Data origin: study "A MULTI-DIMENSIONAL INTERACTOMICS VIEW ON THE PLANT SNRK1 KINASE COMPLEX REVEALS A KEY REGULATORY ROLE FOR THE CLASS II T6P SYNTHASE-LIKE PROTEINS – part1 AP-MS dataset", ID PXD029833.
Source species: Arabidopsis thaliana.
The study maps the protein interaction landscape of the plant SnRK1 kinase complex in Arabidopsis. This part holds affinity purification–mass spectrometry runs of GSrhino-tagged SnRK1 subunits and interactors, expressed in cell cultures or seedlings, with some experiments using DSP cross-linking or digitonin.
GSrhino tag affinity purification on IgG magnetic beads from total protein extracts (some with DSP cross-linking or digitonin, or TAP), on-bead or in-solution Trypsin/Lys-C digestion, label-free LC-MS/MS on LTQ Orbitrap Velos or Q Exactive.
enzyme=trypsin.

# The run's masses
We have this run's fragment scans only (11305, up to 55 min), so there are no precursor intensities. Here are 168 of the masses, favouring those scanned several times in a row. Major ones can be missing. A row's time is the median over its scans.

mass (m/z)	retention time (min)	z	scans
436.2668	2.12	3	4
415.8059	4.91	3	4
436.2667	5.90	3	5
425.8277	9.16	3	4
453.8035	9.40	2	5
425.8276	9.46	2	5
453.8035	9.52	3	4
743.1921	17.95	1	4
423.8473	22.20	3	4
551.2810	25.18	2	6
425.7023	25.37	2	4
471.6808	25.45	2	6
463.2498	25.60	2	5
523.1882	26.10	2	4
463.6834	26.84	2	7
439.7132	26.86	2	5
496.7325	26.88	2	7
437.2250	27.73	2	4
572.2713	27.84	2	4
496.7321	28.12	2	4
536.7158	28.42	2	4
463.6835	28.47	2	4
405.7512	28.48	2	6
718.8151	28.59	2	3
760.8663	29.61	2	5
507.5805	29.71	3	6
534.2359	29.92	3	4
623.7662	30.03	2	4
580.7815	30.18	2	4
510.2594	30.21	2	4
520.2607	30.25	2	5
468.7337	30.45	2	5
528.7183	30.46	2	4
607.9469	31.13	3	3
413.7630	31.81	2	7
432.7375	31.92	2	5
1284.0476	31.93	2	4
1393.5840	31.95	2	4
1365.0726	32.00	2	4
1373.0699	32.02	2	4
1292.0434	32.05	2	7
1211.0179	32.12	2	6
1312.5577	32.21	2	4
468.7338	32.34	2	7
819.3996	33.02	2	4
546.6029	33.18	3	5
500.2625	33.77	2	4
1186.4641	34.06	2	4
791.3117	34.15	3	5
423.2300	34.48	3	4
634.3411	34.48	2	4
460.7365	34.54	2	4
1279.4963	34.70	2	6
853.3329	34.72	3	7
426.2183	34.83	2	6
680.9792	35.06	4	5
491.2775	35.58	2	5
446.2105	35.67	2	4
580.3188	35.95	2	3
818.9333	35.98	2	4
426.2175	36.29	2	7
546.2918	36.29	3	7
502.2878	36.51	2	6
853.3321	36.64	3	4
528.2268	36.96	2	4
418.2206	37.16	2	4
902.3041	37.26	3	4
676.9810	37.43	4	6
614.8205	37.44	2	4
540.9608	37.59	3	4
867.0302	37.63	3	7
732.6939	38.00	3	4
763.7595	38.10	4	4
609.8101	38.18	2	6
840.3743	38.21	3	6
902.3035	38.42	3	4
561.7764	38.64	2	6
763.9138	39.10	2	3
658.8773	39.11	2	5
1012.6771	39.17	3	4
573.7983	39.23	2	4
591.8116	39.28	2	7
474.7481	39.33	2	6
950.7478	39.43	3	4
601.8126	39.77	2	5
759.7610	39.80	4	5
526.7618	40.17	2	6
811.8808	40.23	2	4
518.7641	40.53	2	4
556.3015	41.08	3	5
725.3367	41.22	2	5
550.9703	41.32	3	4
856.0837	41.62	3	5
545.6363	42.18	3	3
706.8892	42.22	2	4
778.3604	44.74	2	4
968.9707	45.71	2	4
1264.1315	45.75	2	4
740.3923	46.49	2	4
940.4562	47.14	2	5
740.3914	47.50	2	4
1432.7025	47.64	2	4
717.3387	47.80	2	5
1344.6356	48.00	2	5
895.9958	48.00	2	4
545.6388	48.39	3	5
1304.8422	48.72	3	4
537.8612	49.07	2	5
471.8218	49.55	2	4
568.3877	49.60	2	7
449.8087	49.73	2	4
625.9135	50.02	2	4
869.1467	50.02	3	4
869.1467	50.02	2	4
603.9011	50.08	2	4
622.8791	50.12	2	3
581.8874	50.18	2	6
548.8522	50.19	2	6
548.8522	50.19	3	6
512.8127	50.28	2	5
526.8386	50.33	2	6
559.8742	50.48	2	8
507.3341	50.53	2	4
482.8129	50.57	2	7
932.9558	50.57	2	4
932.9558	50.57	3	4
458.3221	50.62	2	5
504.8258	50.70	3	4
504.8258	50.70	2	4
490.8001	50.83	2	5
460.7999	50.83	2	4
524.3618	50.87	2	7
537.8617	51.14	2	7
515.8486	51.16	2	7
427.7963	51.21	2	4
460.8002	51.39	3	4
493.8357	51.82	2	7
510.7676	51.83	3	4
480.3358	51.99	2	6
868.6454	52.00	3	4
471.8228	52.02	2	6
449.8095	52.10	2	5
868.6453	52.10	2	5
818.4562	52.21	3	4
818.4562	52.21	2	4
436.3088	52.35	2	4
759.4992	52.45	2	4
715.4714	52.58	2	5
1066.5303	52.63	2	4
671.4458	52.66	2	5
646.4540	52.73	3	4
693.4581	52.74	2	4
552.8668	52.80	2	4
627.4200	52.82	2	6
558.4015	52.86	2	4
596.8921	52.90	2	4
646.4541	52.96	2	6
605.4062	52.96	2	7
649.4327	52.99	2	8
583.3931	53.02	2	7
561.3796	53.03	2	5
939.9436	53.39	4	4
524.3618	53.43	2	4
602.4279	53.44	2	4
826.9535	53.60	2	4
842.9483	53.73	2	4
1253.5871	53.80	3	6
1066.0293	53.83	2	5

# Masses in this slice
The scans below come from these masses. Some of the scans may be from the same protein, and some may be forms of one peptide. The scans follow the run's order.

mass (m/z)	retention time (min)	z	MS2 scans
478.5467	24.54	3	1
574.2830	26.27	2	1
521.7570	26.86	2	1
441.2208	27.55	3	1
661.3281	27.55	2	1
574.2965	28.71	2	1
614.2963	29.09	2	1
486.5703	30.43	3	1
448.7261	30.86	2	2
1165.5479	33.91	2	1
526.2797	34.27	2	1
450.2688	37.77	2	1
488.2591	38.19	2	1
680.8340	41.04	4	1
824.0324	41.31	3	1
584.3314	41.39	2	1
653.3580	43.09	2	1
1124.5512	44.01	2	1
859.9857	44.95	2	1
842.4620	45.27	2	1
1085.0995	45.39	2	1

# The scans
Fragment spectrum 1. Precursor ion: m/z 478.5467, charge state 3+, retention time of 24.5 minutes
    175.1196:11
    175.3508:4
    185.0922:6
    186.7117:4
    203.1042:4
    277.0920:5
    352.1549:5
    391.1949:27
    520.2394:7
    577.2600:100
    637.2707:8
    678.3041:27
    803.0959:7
Interpreted peaks:
175.1196: y1 +R
391.1949: y3 +SE
520.2394: y4 +E
577.2600: y5 +G
678.3041: y6 +T
203.1042: b2 +TT
185.0922: b2-H2O
637.2707: b6-H2O
Shortlist:
- TTNHSNTTGESER (prob. 0.99)
Source protein: Calcium-binding site protein (At2g41730, O22947)

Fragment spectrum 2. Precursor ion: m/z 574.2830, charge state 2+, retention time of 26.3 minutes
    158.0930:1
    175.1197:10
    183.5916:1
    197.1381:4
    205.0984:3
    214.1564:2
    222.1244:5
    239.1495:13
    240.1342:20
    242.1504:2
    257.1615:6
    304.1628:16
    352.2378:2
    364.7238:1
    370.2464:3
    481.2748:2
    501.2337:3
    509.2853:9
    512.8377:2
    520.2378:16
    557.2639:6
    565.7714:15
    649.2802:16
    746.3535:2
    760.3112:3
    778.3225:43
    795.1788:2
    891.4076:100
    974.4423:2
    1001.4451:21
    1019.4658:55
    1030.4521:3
Interpreted peaks:
175.1197: y1 +R
304.1628: y2 +E
520.2378: y4 +SE
649.2802: y5 +E
778.3225: y6 +E
891.4076: y7 +I
1019.4658: y8 +Q
257.1615: b2 +KQ
370.2464: b3 +I
158.0930: y1-NH3
760.3112: y6-H2O
501.2337: y8-H2O^2
239.1495: b2-H2O
240.1342: b2-NH3
352.2378: b3-H2O
481.2748: b4-H2O
565.7714: precursor-NH3^2
214.1564: internal-QI-CO
242.1504: internal-QI
Shortlist:
- KQIEESEER (prob. 0.99)
Source protein: Probable rRNA-processing protein EBP2 homolog (EBP2, Q9LUJ5)

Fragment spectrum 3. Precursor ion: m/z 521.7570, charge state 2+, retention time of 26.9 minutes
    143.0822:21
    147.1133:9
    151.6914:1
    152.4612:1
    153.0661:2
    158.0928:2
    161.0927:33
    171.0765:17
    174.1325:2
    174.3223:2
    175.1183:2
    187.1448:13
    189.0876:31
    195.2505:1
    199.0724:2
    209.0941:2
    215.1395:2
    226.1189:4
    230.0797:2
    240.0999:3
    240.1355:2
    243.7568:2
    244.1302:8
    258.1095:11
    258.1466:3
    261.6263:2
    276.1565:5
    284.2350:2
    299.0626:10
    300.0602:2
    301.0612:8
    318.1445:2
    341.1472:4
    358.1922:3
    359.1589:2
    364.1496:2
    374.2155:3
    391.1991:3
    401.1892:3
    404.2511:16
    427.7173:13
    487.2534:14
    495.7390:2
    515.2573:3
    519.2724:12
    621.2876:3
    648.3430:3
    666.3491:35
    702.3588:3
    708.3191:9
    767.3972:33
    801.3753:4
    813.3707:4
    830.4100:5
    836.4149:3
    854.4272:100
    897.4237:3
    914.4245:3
Interpreted peaks:
147.1133: y1 +K
276.1565: y2 +E
404.2511: y3 +K
666.3491: y5 +FD
767.3972: y6 +T
854.4272: y7 +S
427.7173: y7^2
189.0876: b2 +ST
258.1466: y2-H2O
648.3430: y5-H2O
836.4149: y7-H2O
171.0765: b2-H2O
258.1095: b3-H2O
359.1589: b4-H2O
161.0927: a2
244.1302: internal-DK
364.1496: internal-TFD
391.1991: internal-FDK
Shortlist:
- STSTFDKEK (prob. 0.99)
Source protein: a variant or close relative of Chaperonin CPN60-like 2, mitochondrial (At3g13860, Q93ZM7)

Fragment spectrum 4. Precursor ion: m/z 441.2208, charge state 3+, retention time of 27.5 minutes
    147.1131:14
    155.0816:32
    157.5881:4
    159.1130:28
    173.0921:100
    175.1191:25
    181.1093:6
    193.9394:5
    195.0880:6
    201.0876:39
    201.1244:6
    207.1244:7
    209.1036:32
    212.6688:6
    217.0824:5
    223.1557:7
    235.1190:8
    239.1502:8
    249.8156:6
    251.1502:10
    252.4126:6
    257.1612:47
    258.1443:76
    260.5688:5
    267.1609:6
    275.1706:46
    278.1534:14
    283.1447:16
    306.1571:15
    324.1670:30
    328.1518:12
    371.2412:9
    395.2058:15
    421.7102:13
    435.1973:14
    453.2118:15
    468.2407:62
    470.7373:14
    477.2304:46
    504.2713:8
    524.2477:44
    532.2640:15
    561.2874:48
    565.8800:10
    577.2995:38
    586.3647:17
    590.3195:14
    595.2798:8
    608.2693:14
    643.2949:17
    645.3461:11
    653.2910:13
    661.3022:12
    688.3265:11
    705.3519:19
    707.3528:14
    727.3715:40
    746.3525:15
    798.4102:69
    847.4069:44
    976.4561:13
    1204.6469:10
Interpreted peaks:
147.1131: y1 +K
275.1706: y2 +Q
477.2304: y4 +SD
590.3195: y5 +I
727.3715: y6 +H
798.4102: y7 +A
468.2407: y8^2 +H
561.2874: y10^2 +SV
201.0876: b2 +AE
524.2477: b5 +SVH
595.2798: b6 +A
257.1612: y2-H2O
258.1443: y2-NH3
173.0921: a2
181.1093: internal-HA-CO
201.1244: internal-IS
209.1036: internal-HA
217.0824: internal-ES
223.1557: internal-HI-CO
251.1502: internal-HI
306.1571: internal-SVH-H2O
324.1670: internal-SVH
395.2058: internal-SVHA
453.2118: internal-ESVH
Shortlist:
- AESVHAHISDQK (prob. 0.99)
Source protein: GYF domain-containing protein (C24_LOCUS2709, A0A5S9W2N9)

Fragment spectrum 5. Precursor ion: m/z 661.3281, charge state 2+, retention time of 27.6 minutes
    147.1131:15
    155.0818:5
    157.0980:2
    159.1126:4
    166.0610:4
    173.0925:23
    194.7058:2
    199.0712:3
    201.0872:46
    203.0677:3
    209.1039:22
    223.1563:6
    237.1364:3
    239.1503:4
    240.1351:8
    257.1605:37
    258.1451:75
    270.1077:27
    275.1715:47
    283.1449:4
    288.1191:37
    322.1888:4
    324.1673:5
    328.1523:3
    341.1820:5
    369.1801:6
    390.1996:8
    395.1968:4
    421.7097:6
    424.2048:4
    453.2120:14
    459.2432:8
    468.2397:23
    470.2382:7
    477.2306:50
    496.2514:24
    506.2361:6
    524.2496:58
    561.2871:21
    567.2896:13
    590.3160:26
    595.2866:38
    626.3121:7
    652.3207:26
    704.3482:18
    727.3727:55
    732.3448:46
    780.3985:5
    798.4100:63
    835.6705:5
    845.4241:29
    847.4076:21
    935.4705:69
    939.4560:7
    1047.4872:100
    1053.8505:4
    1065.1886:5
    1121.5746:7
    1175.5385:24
The same neutral mass as scan 4, at another charge and at about the same time. Recurring here: that scan's y1, y2, y4, y5, y6, y7, y8^2 and y10^2.
Interpreted peaks:
147.1131: y1 +K
275.1715: y2 +Q
390.1996: y3 +D
477.2306: y4 +S
590.3160: y5 +I
727.3727: y6 +H
798.4100: y7 +A
935.4705: y8 +H
468.2397: y8^2
1121.5746: y10 +SV
561.2871: y10^2
201.0872: b2 +AE
288.1191: b3 +S
524.2496: b5 +VH
595.2866: b6 +A
732.3448: b7 +H
845.4241: b8 +I
1047.4872: b10 +SD
1175.5385: b11 +Q
257.1605: y2-H2O
258.1451: y2-NH3
780.3985: y7-H2O
270.1077: b3-H2O
369.1801: b4-H2O
506.2361: b5-H2O
173.0925: a2
496.2514: a5
567.2896: a6
704.3482: a7
652.3207: precursor-H2O^2
203.0677: internal-SD
209.1039: internal-HA
237.1364: internal-VH
322.1888: internal-AHI
324.1673: internal-SVH
453.2120: internal-ESVH
459.2432: internal-HAHI
Shortlist:
- AESVHAHISDQK (prob. 0.99)
Source protein: GYF domain-containing protein (C24_LOCUS2709, A0A5S9W2N9)

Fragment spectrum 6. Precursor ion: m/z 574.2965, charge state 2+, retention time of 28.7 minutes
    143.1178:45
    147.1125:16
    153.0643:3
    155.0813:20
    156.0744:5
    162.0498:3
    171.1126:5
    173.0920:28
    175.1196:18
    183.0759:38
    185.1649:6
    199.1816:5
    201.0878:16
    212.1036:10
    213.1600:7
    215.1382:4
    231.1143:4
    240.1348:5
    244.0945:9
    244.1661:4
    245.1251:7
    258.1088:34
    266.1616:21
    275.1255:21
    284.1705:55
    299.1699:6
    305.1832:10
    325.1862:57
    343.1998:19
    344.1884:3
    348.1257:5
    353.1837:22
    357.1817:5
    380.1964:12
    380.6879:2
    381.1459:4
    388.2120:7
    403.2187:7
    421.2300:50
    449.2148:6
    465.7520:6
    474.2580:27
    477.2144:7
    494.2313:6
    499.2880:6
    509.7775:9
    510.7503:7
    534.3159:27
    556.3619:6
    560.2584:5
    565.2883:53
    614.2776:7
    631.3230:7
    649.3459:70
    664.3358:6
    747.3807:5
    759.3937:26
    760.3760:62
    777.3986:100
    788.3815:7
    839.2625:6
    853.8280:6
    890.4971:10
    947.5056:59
Interpreted peaks:
147.1125: y1 +K
284.1705: y2 +H
421.2300: y3 +H
534.3159: y4 +I
649.3459: y5 +D
777.3986: y6 +Q
890.4971: y7 +I
947.5056: y8 +G
474.2580: y8^2
509.7775: y9^2 +A
201.0878: b2 +EA
258.1088: b3 +G
614.2776: b6 +IQD
266.1616: y2-H2O
403.2187: y3-H2O
631.3230: y5-H2O
759.3937: y6-H2O
760.3760: y6-NH3
380.1964: y6-H2O^2
380.6879: y6-NH3^2
465.7520: y8-NH3^2
183.0759: b2-H2O
353.1837: b4-H2O
173.0920: a2
565.2883: precursor-H2O^2
143.1178: internal-GI-CO
171.1126: internal-GI
244.0945: internal-QD
275.1255: internal-HH
299.1699: internal-GIQ
388.2120: internal-IHH
Shortlist:
- EAGIQDIHHK (prob. 0.99)
Source protein: Elongator complex protein 3 (HAG3, Q93ZR1)

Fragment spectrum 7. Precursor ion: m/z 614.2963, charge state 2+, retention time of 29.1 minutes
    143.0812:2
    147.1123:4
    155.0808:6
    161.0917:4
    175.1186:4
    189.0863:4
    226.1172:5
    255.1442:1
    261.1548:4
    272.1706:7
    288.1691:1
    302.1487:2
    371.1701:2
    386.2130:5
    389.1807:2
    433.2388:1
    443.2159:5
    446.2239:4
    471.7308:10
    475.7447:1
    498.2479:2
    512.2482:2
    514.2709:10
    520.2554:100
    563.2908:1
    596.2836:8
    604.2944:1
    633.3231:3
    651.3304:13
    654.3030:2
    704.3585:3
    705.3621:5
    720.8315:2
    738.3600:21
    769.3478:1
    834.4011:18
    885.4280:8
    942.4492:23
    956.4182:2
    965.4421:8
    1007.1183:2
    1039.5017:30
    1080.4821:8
Interpreted peaks:
175.1186: y1 +R
272.1706: y2 +P
386.2130: y3 +N
514.2709: y4 +Q
651.3304: y5 +H
738.3600: y6 +S
885.4280: y7 +F
443.2159: y7^2
942.4492: y8 +G
471.7308: y8^2
1039.5017: y9 +P
520.2554: y9^2
189.0863: b2 +ST
956.4182: b9
255.1442: y2-NH3
161.0917: a2
155.0808: internal-PG
302.1487: internal-PGF
389.1807: internal-PGFS
Shortlist:
- STPGFSHQNPR (prob. 0.99)
Source protein: GYF domain-containing protein (C24_LOCUS2709, A0A5S9W2N9)

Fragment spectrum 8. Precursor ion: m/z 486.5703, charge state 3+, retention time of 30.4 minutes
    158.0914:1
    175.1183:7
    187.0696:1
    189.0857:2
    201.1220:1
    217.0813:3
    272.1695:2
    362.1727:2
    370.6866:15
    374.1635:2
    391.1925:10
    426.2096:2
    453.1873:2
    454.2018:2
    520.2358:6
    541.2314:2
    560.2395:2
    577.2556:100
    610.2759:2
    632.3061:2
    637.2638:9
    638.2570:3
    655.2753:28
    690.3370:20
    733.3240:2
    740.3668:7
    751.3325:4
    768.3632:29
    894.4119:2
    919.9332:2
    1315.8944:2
Interpreted peaks:
175.1183: y1 +R
391.1925: y3 +SE
520.2358: y4 +E
577.2556: y5 +G
690.3370: y6 +I
454.2018: b4
541.2314: b5 +S
655.2753: b6 +N
768.3632: b7 +I
158.0914: y1-NH3
374.1635: y3-NH3
560.2395: y5-NH3
637.2638: b6-H2O
638.2570: b6-NH3
751.3325: b7-NH3
426.2096: a4
740.3668: a7
187.0696: internal-GE
189.0857: internal-ES-CO
217.0813: internal-ES
Shortlist:
- TTNHSNIIGESER (prob. 0.99)
Source protein: a variant or close relative of Calcium-binding site protein (At2g41730, O22947)

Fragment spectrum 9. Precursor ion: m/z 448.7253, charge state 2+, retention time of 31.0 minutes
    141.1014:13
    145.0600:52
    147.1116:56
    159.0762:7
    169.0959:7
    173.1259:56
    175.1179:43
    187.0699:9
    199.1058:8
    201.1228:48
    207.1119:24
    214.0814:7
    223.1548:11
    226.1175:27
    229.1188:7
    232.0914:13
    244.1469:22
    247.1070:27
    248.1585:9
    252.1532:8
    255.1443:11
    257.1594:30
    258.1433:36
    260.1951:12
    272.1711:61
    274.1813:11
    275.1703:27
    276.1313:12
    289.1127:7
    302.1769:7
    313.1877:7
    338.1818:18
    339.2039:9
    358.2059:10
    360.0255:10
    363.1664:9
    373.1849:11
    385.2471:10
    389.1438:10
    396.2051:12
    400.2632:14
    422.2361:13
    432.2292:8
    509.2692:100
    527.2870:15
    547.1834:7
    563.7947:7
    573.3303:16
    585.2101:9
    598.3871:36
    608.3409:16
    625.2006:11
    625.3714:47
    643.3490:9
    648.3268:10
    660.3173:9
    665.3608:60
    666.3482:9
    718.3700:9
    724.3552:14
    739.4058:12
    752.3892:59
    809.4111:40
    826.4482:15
Interpreted peaks:
147.1116: y1 +K
275.1703: y2 +Q
422.2361: y3 +F
509.2692: y4 +S
608.3409: y5 +V
665.3608: y6 +G
752.3892: y7 +S
809.4111: y8 +G
145.0600: b2 +SG
232.0914: b3 +S
289.1127: b4 +G
257.1594: y2-H2O
258.1433: y2-NH3
648.3268: y6-NH3
396.2051: y8-H2O^2
214.0814: b3-H2O
363.1664: internal-SFQ
Shortlist:
- SGSGVSFQK (prob. 0.99)
Source protein: CBF1-interacting co-repressor CIR N-terminal domain-containing protein (AN1_LOCUS10939, A0A654F1U4)

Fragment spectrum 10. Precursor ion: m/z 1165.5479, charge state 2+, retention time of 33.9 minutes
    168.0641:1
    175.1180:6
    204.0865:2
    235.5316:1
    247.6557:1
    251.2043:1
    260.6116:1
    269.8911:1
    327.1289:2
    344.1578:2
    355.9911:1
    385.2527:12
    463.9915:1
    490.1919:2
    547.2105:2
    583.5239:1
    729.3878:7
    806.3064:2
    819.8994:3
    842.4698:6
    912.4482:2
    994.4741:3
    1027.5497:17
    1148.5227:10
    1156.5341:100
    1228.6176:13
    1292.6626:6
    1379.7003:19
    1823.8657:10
Interpreted peaks:
175.1180: y1 +R
385.2527: y3 +PI
729.3878: y6 +QSE
842.4698: y7 +L
1027.5497: y9 +GQ
1292.6626: y11 +QH
1379.7003: y12 +S
819.8994: y14^2 +MQ
1823.8657: y16 +GQ
912.4482: y16^2
344.1578: b3 +QSQ
327.1289: b3-NH3
490.1919: b4-NH3
547.2105: b5-NH3
806.3064: b7-NH3
1156.5341: precursor-H2O^2
Shortlist:
- QSQYGQMQSQHGQLQSEPIR (prob. 0.99)
Source protein: GYF domain-containing protein (C24_LOCUS2709, A0A5S9W2N9)

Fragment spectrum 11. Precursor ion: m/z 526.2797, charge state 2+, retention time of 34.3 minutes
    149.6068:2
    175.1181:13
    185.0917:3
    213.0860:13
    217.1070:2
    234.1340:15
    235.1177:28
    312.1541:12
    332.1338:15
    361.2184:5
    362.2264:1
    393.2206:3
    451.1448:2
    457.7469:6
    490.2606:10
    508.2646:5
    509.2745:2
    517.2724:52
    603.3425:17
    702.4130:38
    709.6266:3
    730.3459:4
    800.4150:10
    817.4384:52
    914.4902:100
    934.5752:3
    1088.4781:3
Interpreted peaks:
175.1181: y1 +R
361.2184: y3 +SV
490.2606: y4 +E
603.3425: y5 +L
702.4130: y6 +V
817.4384: y7 +D
914.4902: y8 +P
457.7469: y8^2
235.1177: b2 +HP
800.4150: y7-NH3
217.1070: b2-H2O
332.1338: b3-H2O
517.2724: precursor-H2O^2
185.0917: internal-PD-CO
213.0860: internal-PD
312.1541: internal-PDV
Shortlist:
- HPDVLESVR (prob. 0.99)
Source protein: UBP1-associated protein 2C (UBA2C, Q9LKA4)

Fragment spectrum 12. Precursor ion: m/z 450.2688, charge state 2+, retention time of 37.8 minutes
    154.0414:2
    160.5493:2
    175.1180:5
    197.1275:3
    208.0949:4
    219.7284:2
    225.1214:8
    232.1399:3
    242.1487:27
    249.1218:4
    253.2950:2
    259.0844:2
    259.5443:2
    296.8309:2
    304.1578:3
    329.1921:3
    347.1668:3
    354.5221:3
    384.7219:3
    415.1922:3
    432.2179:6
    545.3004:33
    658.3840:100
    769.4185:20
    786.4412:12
Interpreted peaks:
175.1180: y1 +R
304.1578: y2 +E
432.2179: y3 +Q
545.3004: y4 +L
658.3840: y5 +I
786.4412: y6 +Q
242.1487: b2 +LQ
415.1922: y3-NH3
769.4185: y6-NH3
384.7219: y6-H2O^2
225.1214: b2-NH3
Shortlist:
- LQILQER (prob. 0.98)
Source protein: CBF1-interacting co-repressor CIR N-terminal domain-containing protein (AN1_LOCUS10939, A0A654F1U4)

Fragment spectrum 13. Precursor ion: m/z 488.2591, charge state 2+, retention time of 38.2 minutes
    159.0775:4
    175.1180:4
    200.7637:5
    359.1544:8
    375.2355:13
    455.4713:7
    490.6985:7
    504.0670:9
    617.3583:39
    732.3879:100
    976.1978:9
Interpreted peaks:
175.1180: y1 +R
375.2355: y3 +SL
617.3583: y5 +EL
159.0775: b2 +TG
359.1544: b4 +EA
Shortlist:
- TGEAELSLR (prob. 0.80)
- something unlisted (prob. 0.20)
Source protein: Nuclear cap-binding protein subunit 1 (ABH1, Q9SIU2), if the peptide is right

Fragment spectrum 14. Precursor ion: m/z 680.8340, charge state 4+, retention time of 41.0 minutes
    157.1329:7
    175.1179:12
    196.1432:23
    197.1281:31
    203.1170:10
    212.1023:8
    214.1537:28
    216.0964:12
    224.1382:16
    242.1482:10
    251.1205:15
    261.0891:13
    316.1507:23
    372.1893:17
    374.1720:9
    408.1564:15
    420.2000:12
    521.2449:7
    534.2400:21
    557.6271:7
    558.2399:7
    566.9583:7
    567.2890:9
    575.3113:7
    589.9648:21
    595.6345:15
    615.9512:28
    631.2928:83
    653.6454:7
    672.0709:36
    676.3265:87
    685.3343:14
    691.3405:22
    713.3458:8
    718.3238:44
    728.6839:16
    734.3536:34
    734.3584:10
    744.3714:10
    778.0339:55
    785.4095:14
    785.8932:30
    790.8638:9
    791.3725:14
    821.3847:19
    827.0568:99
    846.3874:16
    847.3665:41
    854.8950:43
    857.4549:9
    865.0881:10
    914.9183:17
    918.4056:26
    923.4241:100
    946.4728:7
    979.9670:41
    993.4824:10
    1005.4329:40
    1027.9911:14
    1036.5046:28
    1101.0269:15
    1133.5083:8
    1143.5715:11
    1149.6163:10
Interpreted peaks:
175.1179: y1 +R
420.2000: y3 +MN
534.2400: y4 +N
631.2928: y5 +P
316.1507: y5^2
718.3238: y6 +S
847.3665: y7 +E
918.4056: y8 +A
1005.4329: y9 +S
790.8638: y14^2
854.8950: y15^2 +Q
923.4241: y16^2 +H
615.9512: y16^3
979.9670: y17^2 +L
653.6454: y17^3
1036.5046: y18^2 +L
691.3405: y18^3
1101.0269: y19^2 +E
734.3584: y19^3
778.0339: y20^3 +M
827.0568: y21^3 +F
242.1482: b2 +QL
558.2399: y10-H2O^2
846.3874: y15-NH3^2
914.9183: y16-NH3^2
1027.9911: y18-NH3^2
224.1382: b2-H2O
372.1893: b3-NH3
744.3714: b6-H2O
857.4549: b7-H2O
785.4095: b13-H2O^2
785.8932: b13-NH3^2
993.4824: b17-NH3^2
214.1537: a2
676.3265: precursor-H2O^4
212.1023: internal-PN
216.0964: internal-QS
261.0891: internal-ME
374.1720: internal-MEL
408.1564: internal-FME
791.3725: y14^2 isotope
Shortlist:
- QLFMELLHQRPGHQSAESPNMNR (prob. 0.99)
Source protein: GYF domain-containing protein (C24_LOCUS2709, A0A5S9W2N9)

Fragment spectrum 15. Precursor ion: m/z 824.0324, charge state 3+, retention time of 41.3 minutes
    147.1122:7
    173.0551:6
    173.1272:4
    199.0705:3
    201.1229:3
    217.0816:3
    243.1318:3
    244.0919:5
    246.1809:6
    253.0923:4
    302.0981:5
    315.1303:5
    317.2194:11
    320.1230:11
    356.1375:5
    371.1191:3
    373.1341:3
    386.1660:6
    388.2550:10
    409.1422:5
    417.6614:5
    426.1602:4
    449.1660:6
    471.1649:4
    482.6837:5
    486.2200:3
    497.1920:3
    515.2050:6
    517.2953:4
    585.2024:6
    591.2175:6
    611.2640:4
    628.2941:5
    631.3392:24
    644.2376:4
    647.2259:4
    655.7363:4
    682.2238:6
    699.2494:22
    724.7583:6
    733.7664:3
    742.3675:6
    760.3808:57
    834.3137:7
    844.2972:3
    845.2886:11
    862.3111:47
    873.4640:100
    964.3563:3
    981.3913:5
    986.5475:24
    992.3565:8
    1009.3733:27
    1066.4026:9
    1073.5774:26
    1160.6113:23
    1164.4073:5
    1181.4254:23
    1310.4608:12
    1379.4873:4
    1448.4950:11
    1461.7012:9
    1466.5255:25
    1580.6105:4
Interpreted peaks: no ion series assigned
Shortlist: no reliable match

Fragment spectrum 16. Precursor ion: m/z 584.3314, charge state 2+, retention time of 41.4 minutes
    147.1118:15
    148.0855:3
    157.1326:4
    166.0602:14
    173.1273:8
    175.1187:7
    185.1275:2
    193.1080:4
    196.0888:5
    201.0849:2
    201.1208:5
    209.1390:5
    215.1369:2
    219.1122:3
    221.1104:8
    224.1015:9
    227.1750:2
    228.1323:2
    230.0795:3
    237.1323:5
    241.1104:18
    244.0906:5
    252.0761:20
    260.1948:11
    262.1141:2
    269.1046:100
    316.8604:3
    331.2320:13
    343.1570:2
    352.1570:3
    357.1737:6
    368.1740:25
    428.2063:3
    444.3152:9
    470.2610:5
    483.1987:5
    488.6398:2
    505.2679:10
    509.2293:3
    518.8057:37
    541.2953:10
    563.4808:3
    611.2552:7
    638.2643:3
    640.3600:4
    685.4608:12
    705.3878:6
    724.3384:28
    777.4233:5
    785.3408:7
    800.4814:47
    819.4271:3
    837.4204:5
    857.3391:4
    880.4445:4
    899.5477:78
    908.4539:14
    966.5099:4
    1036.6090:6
Interpreted peaks:
147.1118: y1 +K
260.1948: y2 +L
331.2320: y3 +A
444.3152: y4 +L
685.4608: y7 +GAL
800.4814: y8 +D
899.5477: y9 +V
1036.6090: y10 +H
518.8057: y10^2
269.1046: b2 +MH
368.1740: b3 +V
483.1987: b4 +D
611.2552: b6 +GA
724.3384: b7 +L
837.4204: b8 +L
908.4539: b9 +A
241.1104: a2
157.1326: internal-AL-CO
185.1275: internal-AL
209.1390: internal-HV-CO
227.1750: internal-LL
237.1323: internal-HV
244.0906: internal-DGA
343.1570: internal-VDGA
352.1570: internal-HVD
357.1737: internal-DGAL
Shortlist:
- MHVDGALLALK (prob. 0.99)
Source protein: UBP1-associated protein 2C (UBA2C, Q9LKA4)

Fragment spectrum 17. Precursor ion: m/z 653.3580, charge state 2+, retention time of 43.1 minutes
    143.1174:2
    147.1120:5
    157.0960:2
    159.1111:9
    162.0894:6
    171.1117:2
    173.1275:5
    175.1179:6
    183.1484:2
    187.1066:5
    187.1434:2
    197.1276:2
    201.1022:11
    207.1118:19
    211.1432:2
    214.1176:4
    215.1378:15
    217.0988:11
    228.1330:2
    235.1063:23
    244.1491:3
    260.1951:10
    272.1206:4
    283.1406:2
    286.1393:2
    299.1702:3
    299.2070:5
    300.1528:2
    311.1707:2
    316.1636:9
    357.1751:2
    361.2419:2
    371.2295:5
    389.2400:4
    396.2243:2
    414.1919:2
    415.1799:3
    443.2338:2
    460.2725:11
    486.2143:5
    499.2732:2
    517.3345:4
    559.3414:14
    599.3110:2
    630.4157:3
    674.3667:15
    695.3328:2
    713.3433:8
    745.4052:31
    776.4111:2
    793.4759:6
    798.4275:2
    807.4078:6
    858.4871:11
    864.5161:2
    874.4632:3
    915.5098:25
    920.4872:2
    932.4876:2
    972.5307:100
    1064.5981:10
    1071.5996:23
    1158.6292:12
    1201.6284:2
Interpreted peaks:
147.1120: y1 +K
260.1951: y2 +I
389.2400: y3 +E
460.2725: y4 +A
559.3414: y5 +V
674.3667: y6 +D
745.4052: y7 +A
858.4871: y8 +L
915.5098: y9 +G
972.5307: y10 +G
1071.5996: y11 +V
1158.6292: y12 +S
235.1063: b2 +FS
371.2295: y3-H2O
217.0988: b2-H2O
316.1636: b3-H2O
207.1118: a2
143.1174: internal-GL-CO
157.0960: internal-VG
159.1111: internal-SV-CO
171.1117: internal-GL
187.1066: internal-SV
214.1176: internal-VGG
228.1330: internal-GGL
286.1393: internal-ADV
299.1702: internal-GGLA
300.1528: internal-LAD
357.1751: internal-GLAD
415.1799: internal-DVAE
Shortlist:
- FSVGGLADVAEIK (prob. 0.99)
Source protein: Lon protease homolog 1, mitochondrial (LON1, P93655)
Probably mixed in: EIAEAYLGVTIK [z=2] - y3 361.2419, y5 517.3345, y6 630.4157, y7 793.4759, y8 864.5161, y10 1064.5981

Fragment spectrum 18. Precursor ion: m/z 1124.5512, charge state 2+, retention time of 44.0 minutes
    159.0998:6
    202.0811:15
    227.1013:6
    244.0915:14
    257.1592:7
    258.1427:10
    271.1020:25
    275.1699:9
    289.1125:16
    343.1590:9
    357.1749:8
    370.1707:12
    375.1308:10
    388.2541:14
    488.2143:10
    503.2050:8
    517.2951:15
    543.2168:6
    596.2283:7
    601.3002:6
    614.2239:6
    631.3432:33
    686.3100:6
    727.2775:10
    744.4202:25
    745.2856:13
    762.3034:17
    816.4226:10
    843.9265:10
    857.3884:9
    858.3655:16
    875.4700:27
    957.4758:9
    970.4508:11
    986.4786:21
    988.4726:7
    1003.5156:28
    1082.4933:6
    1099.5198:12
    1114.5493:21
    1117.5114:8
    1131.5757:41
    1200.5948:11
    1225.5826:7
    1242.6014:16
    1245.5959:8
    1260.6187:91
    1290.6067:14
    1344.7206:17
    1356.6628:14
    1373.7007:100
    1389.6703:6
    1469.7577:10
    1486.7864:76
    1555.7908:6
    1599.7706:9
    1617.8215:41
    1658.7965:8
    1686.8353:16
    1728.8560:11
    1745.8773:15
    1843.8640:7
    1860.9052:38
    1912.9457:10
Interpreted peaks:
275.1699: y2 +QK
388.2541: y3 +L
517.2951: y4 +E
631.3432: y5 +N
744.4202: y6 +L
1003.5156: y8 +QM
1131.5757: y9 +Q
1260.6187: y10 +E
1373.7007: y11 +L
1486.7864: y12 +L
1617.8215: y13 +M
1745.8773: y14 +Q
1860.9052: y15 +D
202.0811: b2 +SN
289.1125: b3 +S
503.2050: b5 +VD
762.3034: b7 +QM
988.4726: b9 +LL
1117.5114: b10 +E
257.1592: y2-H2O
258.1427: y2-NH3
1114.5493: y9-NH3
1242.6014: y10-H2O
1356.6628: y11-NH3
1469.7577: y12-NH3
1728.8560: y14-NH3
1843.8640: y15-NH3
271.1020: b3-H2O
370.1707: b4-H2O
858.3655: b8-NH3
970.4508: b9-H2O
244.0915: internal-DQ
343.1590: internal-VDQ
357.1749: internal-LNE
375.1308: internal-DQM
488.2143: internal-DQML
Shortlist:
- SNSVDQMLLEQQMLNELQK (prob. 0.99)
Source protein: GYF domain-containing protein (C24_LOCUS2709, A0A5S9W2N9)

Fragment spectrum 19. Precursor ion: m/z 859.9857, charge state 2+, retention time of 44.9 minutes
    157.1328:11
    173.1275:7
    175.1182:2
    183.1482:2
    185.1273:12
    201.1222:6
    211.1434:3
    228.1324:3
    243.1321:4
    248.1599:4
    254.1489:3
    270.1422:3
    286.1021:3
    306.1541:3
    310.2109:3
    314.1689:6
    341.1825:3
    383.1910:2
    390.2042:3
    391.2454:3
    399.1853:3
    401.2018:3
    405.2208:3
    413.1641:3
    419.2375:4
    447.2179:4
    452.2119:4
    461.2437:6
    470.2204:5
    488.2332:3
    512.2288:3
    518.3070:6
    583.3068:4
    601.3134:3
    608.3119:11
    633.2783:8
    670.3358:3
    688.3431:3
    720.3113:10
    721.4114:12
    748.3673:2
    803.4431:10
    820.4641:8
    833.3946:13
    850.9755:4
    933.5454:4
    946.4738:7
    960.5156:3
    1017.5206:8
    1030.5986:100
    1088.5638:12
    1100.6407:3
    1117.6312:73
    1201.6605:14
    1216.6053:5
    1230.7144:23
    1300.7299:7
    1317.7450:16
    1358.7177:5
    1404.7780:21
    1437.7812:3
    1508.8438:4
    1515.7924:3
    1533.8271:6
Interpreted peaks:
248.1599: y2 +TK
748.3673: y6
960.5156: y8 +VI
1088.5638: y9 +Q
1201.6605: y10 +L
1300.7299: y11 +V
1437.7812: y12 +H
1508.8438: y13 +A
803.4431: y14^2 +P
211.1434: b2 +IP
419.2375: b4 +AH
518.3070: b5 +V
1100.6407: b10
1358.7177: b12 +EE
601.3134: y5-H2O
183.1482: a2
391.2454: a4
850.9755: precursor-H2O^2
Shortlist:
- IPAHVLQVIEEELTK (prob. 0.99)
Source protein: Lon protease homolog 1, mitochondrial (LON1, P93655)
Probably mixed in: ALESSLSPIVIFATNR [z=2] - y1 175.1182, b2 185.1273, b3 314.1689, y3 390.2042, b4 401.2018, y4 461.2437, b5 488.2332, y5 608.3119, b7 688.3431, y7 820.4641, y8 933.5454, y9 1030.5986, y10 1117.6312, y11 1230.7144, y12 1317.7450, y13 1404.7780, y14 1533.8271

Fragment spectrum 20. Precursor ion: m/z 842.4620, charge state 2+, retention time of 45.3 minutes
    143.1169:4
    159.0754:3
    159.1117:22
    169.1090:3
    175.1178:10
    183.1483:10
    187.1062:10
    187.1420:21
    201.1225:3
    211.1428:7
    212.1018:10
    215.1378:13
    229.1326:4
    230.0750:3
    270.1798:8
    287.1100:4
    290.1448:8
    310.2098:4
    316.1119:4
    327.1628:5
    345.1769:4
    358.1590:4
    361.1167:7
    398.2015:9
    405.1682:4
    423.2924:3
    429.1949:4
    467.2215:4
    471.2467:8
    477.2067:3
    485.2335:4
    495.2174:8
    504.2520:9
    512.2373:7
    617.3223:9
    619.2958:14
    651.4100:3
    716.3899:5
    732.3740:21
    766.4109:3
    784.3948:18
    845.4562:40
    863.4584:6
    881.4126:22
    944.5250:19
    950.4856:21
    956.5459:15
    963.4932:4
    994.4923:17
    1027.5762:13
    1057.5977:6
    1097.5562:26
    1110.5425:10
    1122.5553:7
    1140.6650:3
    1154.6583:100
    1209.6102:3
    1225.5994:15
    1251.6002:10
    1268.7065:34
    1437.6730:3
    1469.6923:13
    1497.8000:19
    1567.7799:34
Interpreted peaks:
619.2958: y5
732.3740: y6 +I
845.4562: y7 +L
944.5250: y8 +V
1057.5977: y9 +L
1154.6583: y10 +P
1268.7065: y11 +N
1497.8000: y14 +GTA
187.1062: b2 +SV
345.1769: b4 +GT
327.1628: b4-H2O
398.2015: b5-H2O
512.2373: b6-H2O
159.1117: a2
159.0754: internal-GT
183.1483: internal-PL-CO
211.1428: internal-PL
212.1018: internal-NP
310.2098: internal-PLV
358.1590: internal-IDE
423.2924: internal-PLVL
Shortlist:
- SVGTANPLVLIDEIDK (prob. 0.99)
Source protein: Lon protease homolog 1, mitochondrial (LON1, P93655)
Probably mixed in: TLEDGAFSFVIVDDR [z=2] - y1 175.1178, b2 215.1378, y2 290.1448, y3 405.1682, y5 617.3223, y6 716.3899, y7 863.4584, y8 950.4856, y9 1097.5562

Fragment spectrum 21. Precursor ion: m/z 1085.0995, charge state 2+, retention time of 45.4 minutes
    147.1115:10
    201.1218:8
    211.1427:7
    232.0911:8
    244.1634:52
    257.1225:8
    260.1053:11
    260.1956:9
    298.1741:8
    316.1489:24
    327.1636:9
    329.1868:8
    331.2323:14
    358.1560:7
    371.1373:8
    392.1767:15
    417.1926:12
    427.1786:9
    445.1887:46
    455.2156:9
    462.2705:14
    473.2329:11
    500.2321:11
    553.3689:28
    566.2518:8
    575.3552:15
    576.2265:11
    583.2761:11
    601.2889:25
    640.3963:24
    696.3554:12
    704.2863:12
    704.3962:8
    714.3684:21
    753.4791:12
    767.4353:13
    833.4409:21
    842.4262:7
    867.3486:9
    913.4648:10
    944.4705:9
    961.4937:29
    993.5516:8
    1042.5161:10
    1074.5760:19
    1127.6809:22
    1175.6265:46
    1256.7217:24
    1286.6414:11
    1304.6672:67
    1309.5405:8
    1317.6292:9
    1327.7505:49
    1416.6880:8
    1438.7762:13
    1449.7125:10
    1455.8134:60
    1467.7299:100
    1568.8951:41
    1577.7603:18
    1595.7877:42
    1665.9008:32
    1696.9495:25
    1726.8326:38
Interpreted peaks:
147.1115: y1 +K
244.1634: y2 +P
553.3689: y5 +PLV
640.3963: y6 +S
753.4791: y7 +I
1127.6809: y10 +FQV
1256.7217: y11 +E
1327.7505: y12 +A
1455.8134: y13 +Q
1568.8951: y14 +I
1696.9495: y15 +Q
232.0911: b3 +SGS
473.2329: b5 +LQ
601.2889: b6 +Q
714.3684: b7 +I
842.4262: b8 +Q
913.4648: b9 +A
1042.5161: b10 +E
1317.6292: b12 +FQ
1416.6880: b13 +V
1438.7762: y13-NH3
327.1636: b4-H2O
455.2156: b5-H2O
583.2761: b6-H2O
696.3554: b7-H2O
298.1741: internal-ISP
Shortlist:
- SGSLQQIQAEFQVISPLVPK (prob. 0.99)
Source protein: Homeobox-leucine zipper protein HDG6 (HDG6, Q9FVI6)
Probably mixed in: SDLEMQYETLQEELMALK [z=2] - y2 260.1956, b3 316.1489, y3 331.2323, b4 445.1887, y4 462.2705, y5 575.3552, b5 576.2265, b6 704.2863, y6 704.3962, y7 833.4409, b7 867.3486, y8 961.4937, y9 1074.5760, y10 1175.6265, y11 1304.6672, y12 1467.7299, y13 1595.7877, y14 1726.8326

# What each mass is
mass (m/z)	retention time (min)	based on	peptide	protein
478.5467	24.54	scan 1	TTNHSNTTGESER	Calcium-binding site protein (O22947)
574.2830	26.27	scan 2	KQIEESEER	EBP2
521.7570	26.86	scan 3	STSTFDKEK	a variant or close relative of At3g13860
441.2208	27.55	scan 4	AESVHAHISDQK	GYF domain-containing protein (A0A5S9W2N9)
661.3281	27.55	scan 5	AESVHAHISDQK	GYF domain-containing protein (A0A5S9W2N9)
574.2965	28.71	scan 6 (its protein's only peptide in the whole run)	EAGIQDIHHK	HAG3 (rests on one peptide)
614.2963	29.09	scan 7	STPGFSHQNPR	GYF domain-containing protein (A0A5S9W2N9)
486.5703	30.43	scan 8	TTNHSNIIGESER	a variant or close relative of Calcium-binding site protein (O22947)
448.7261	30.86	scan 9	SGSGVSFQK	CBF1-interacting co-repressor CIR N-terminal domain-containing protein (A0A654F1U4)
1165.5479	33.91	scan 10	QSQYGQMQSQHGQLQSEPIR	GYF domain-containing protein (A0A5S9W2N9)
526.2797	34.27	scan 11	HPDVLESVR	UBA2C
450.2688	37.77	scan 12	LQILQER	CBF1-interacting co-repressor CIR N-terminal domain-containing protein (A0A654F1U4)
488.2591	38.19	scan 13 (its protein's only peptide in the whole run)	TGEAELSLR (uncertain)	ABH1, if the peptide is right (rests on one peptide)
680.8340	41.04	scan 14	QLFMELLHQRPGHQSAESPNMNR	GYF domain-containing protein (A0A5S9W2N9)
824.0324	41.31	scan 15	no label	-
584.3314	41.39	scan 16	MHVDGALLALK	UBA2C
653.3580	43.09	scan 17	FSVGGLADVAEIK	LON1
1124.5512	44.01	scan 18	SNSVDQMLLEQQMLNELQK	GYF domain-containing protein (A0A5S9W2N9)
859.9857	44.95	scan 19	IPAHVLQVIEEELTK	LON1
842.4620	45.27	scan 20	SVGTANPLVLIDEIDK	LON1
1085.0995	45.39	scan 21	SGSLQQIQAEFQVISPLVPK	HDG6

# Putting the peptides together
- Scans 1 and 8: 2 peptides of Calcium-binding site protein (At2g41730, O22947) or of its close relatives.
- Scans 4, 5, 7, 10, 14 and 18: 5 peptides of GYF domain-containing protein (C24_LOCUS2709, A0A5S9W2N9). These scans cover residues 535-546, 863-881, 931-950, 1090-1100 and 1172-1194 of its 1492 residues.
- Scans 9 and 12: 2 peptides of CBF1-interacting co-repressor CIR N-terminal domain-containing protein (AN1_LOCUS10939, A0A654F1U4). These scans cover residues 41-47 and 84-92 of its 493 residues.
- Scans 11 and 16: 2 peptides of UBP1-associated protein 2C (UBA2C, Q9LKA4). These scans cover residues 57-65 and 124-134 of its 404 residues.
- Scans 17, 19 and 20: 3 peptides of Lon protease homolog 1, mitochondrial (LON1, P93655). These scans cover residues 371-385, 488-500 and 520-535 of its 940 residues.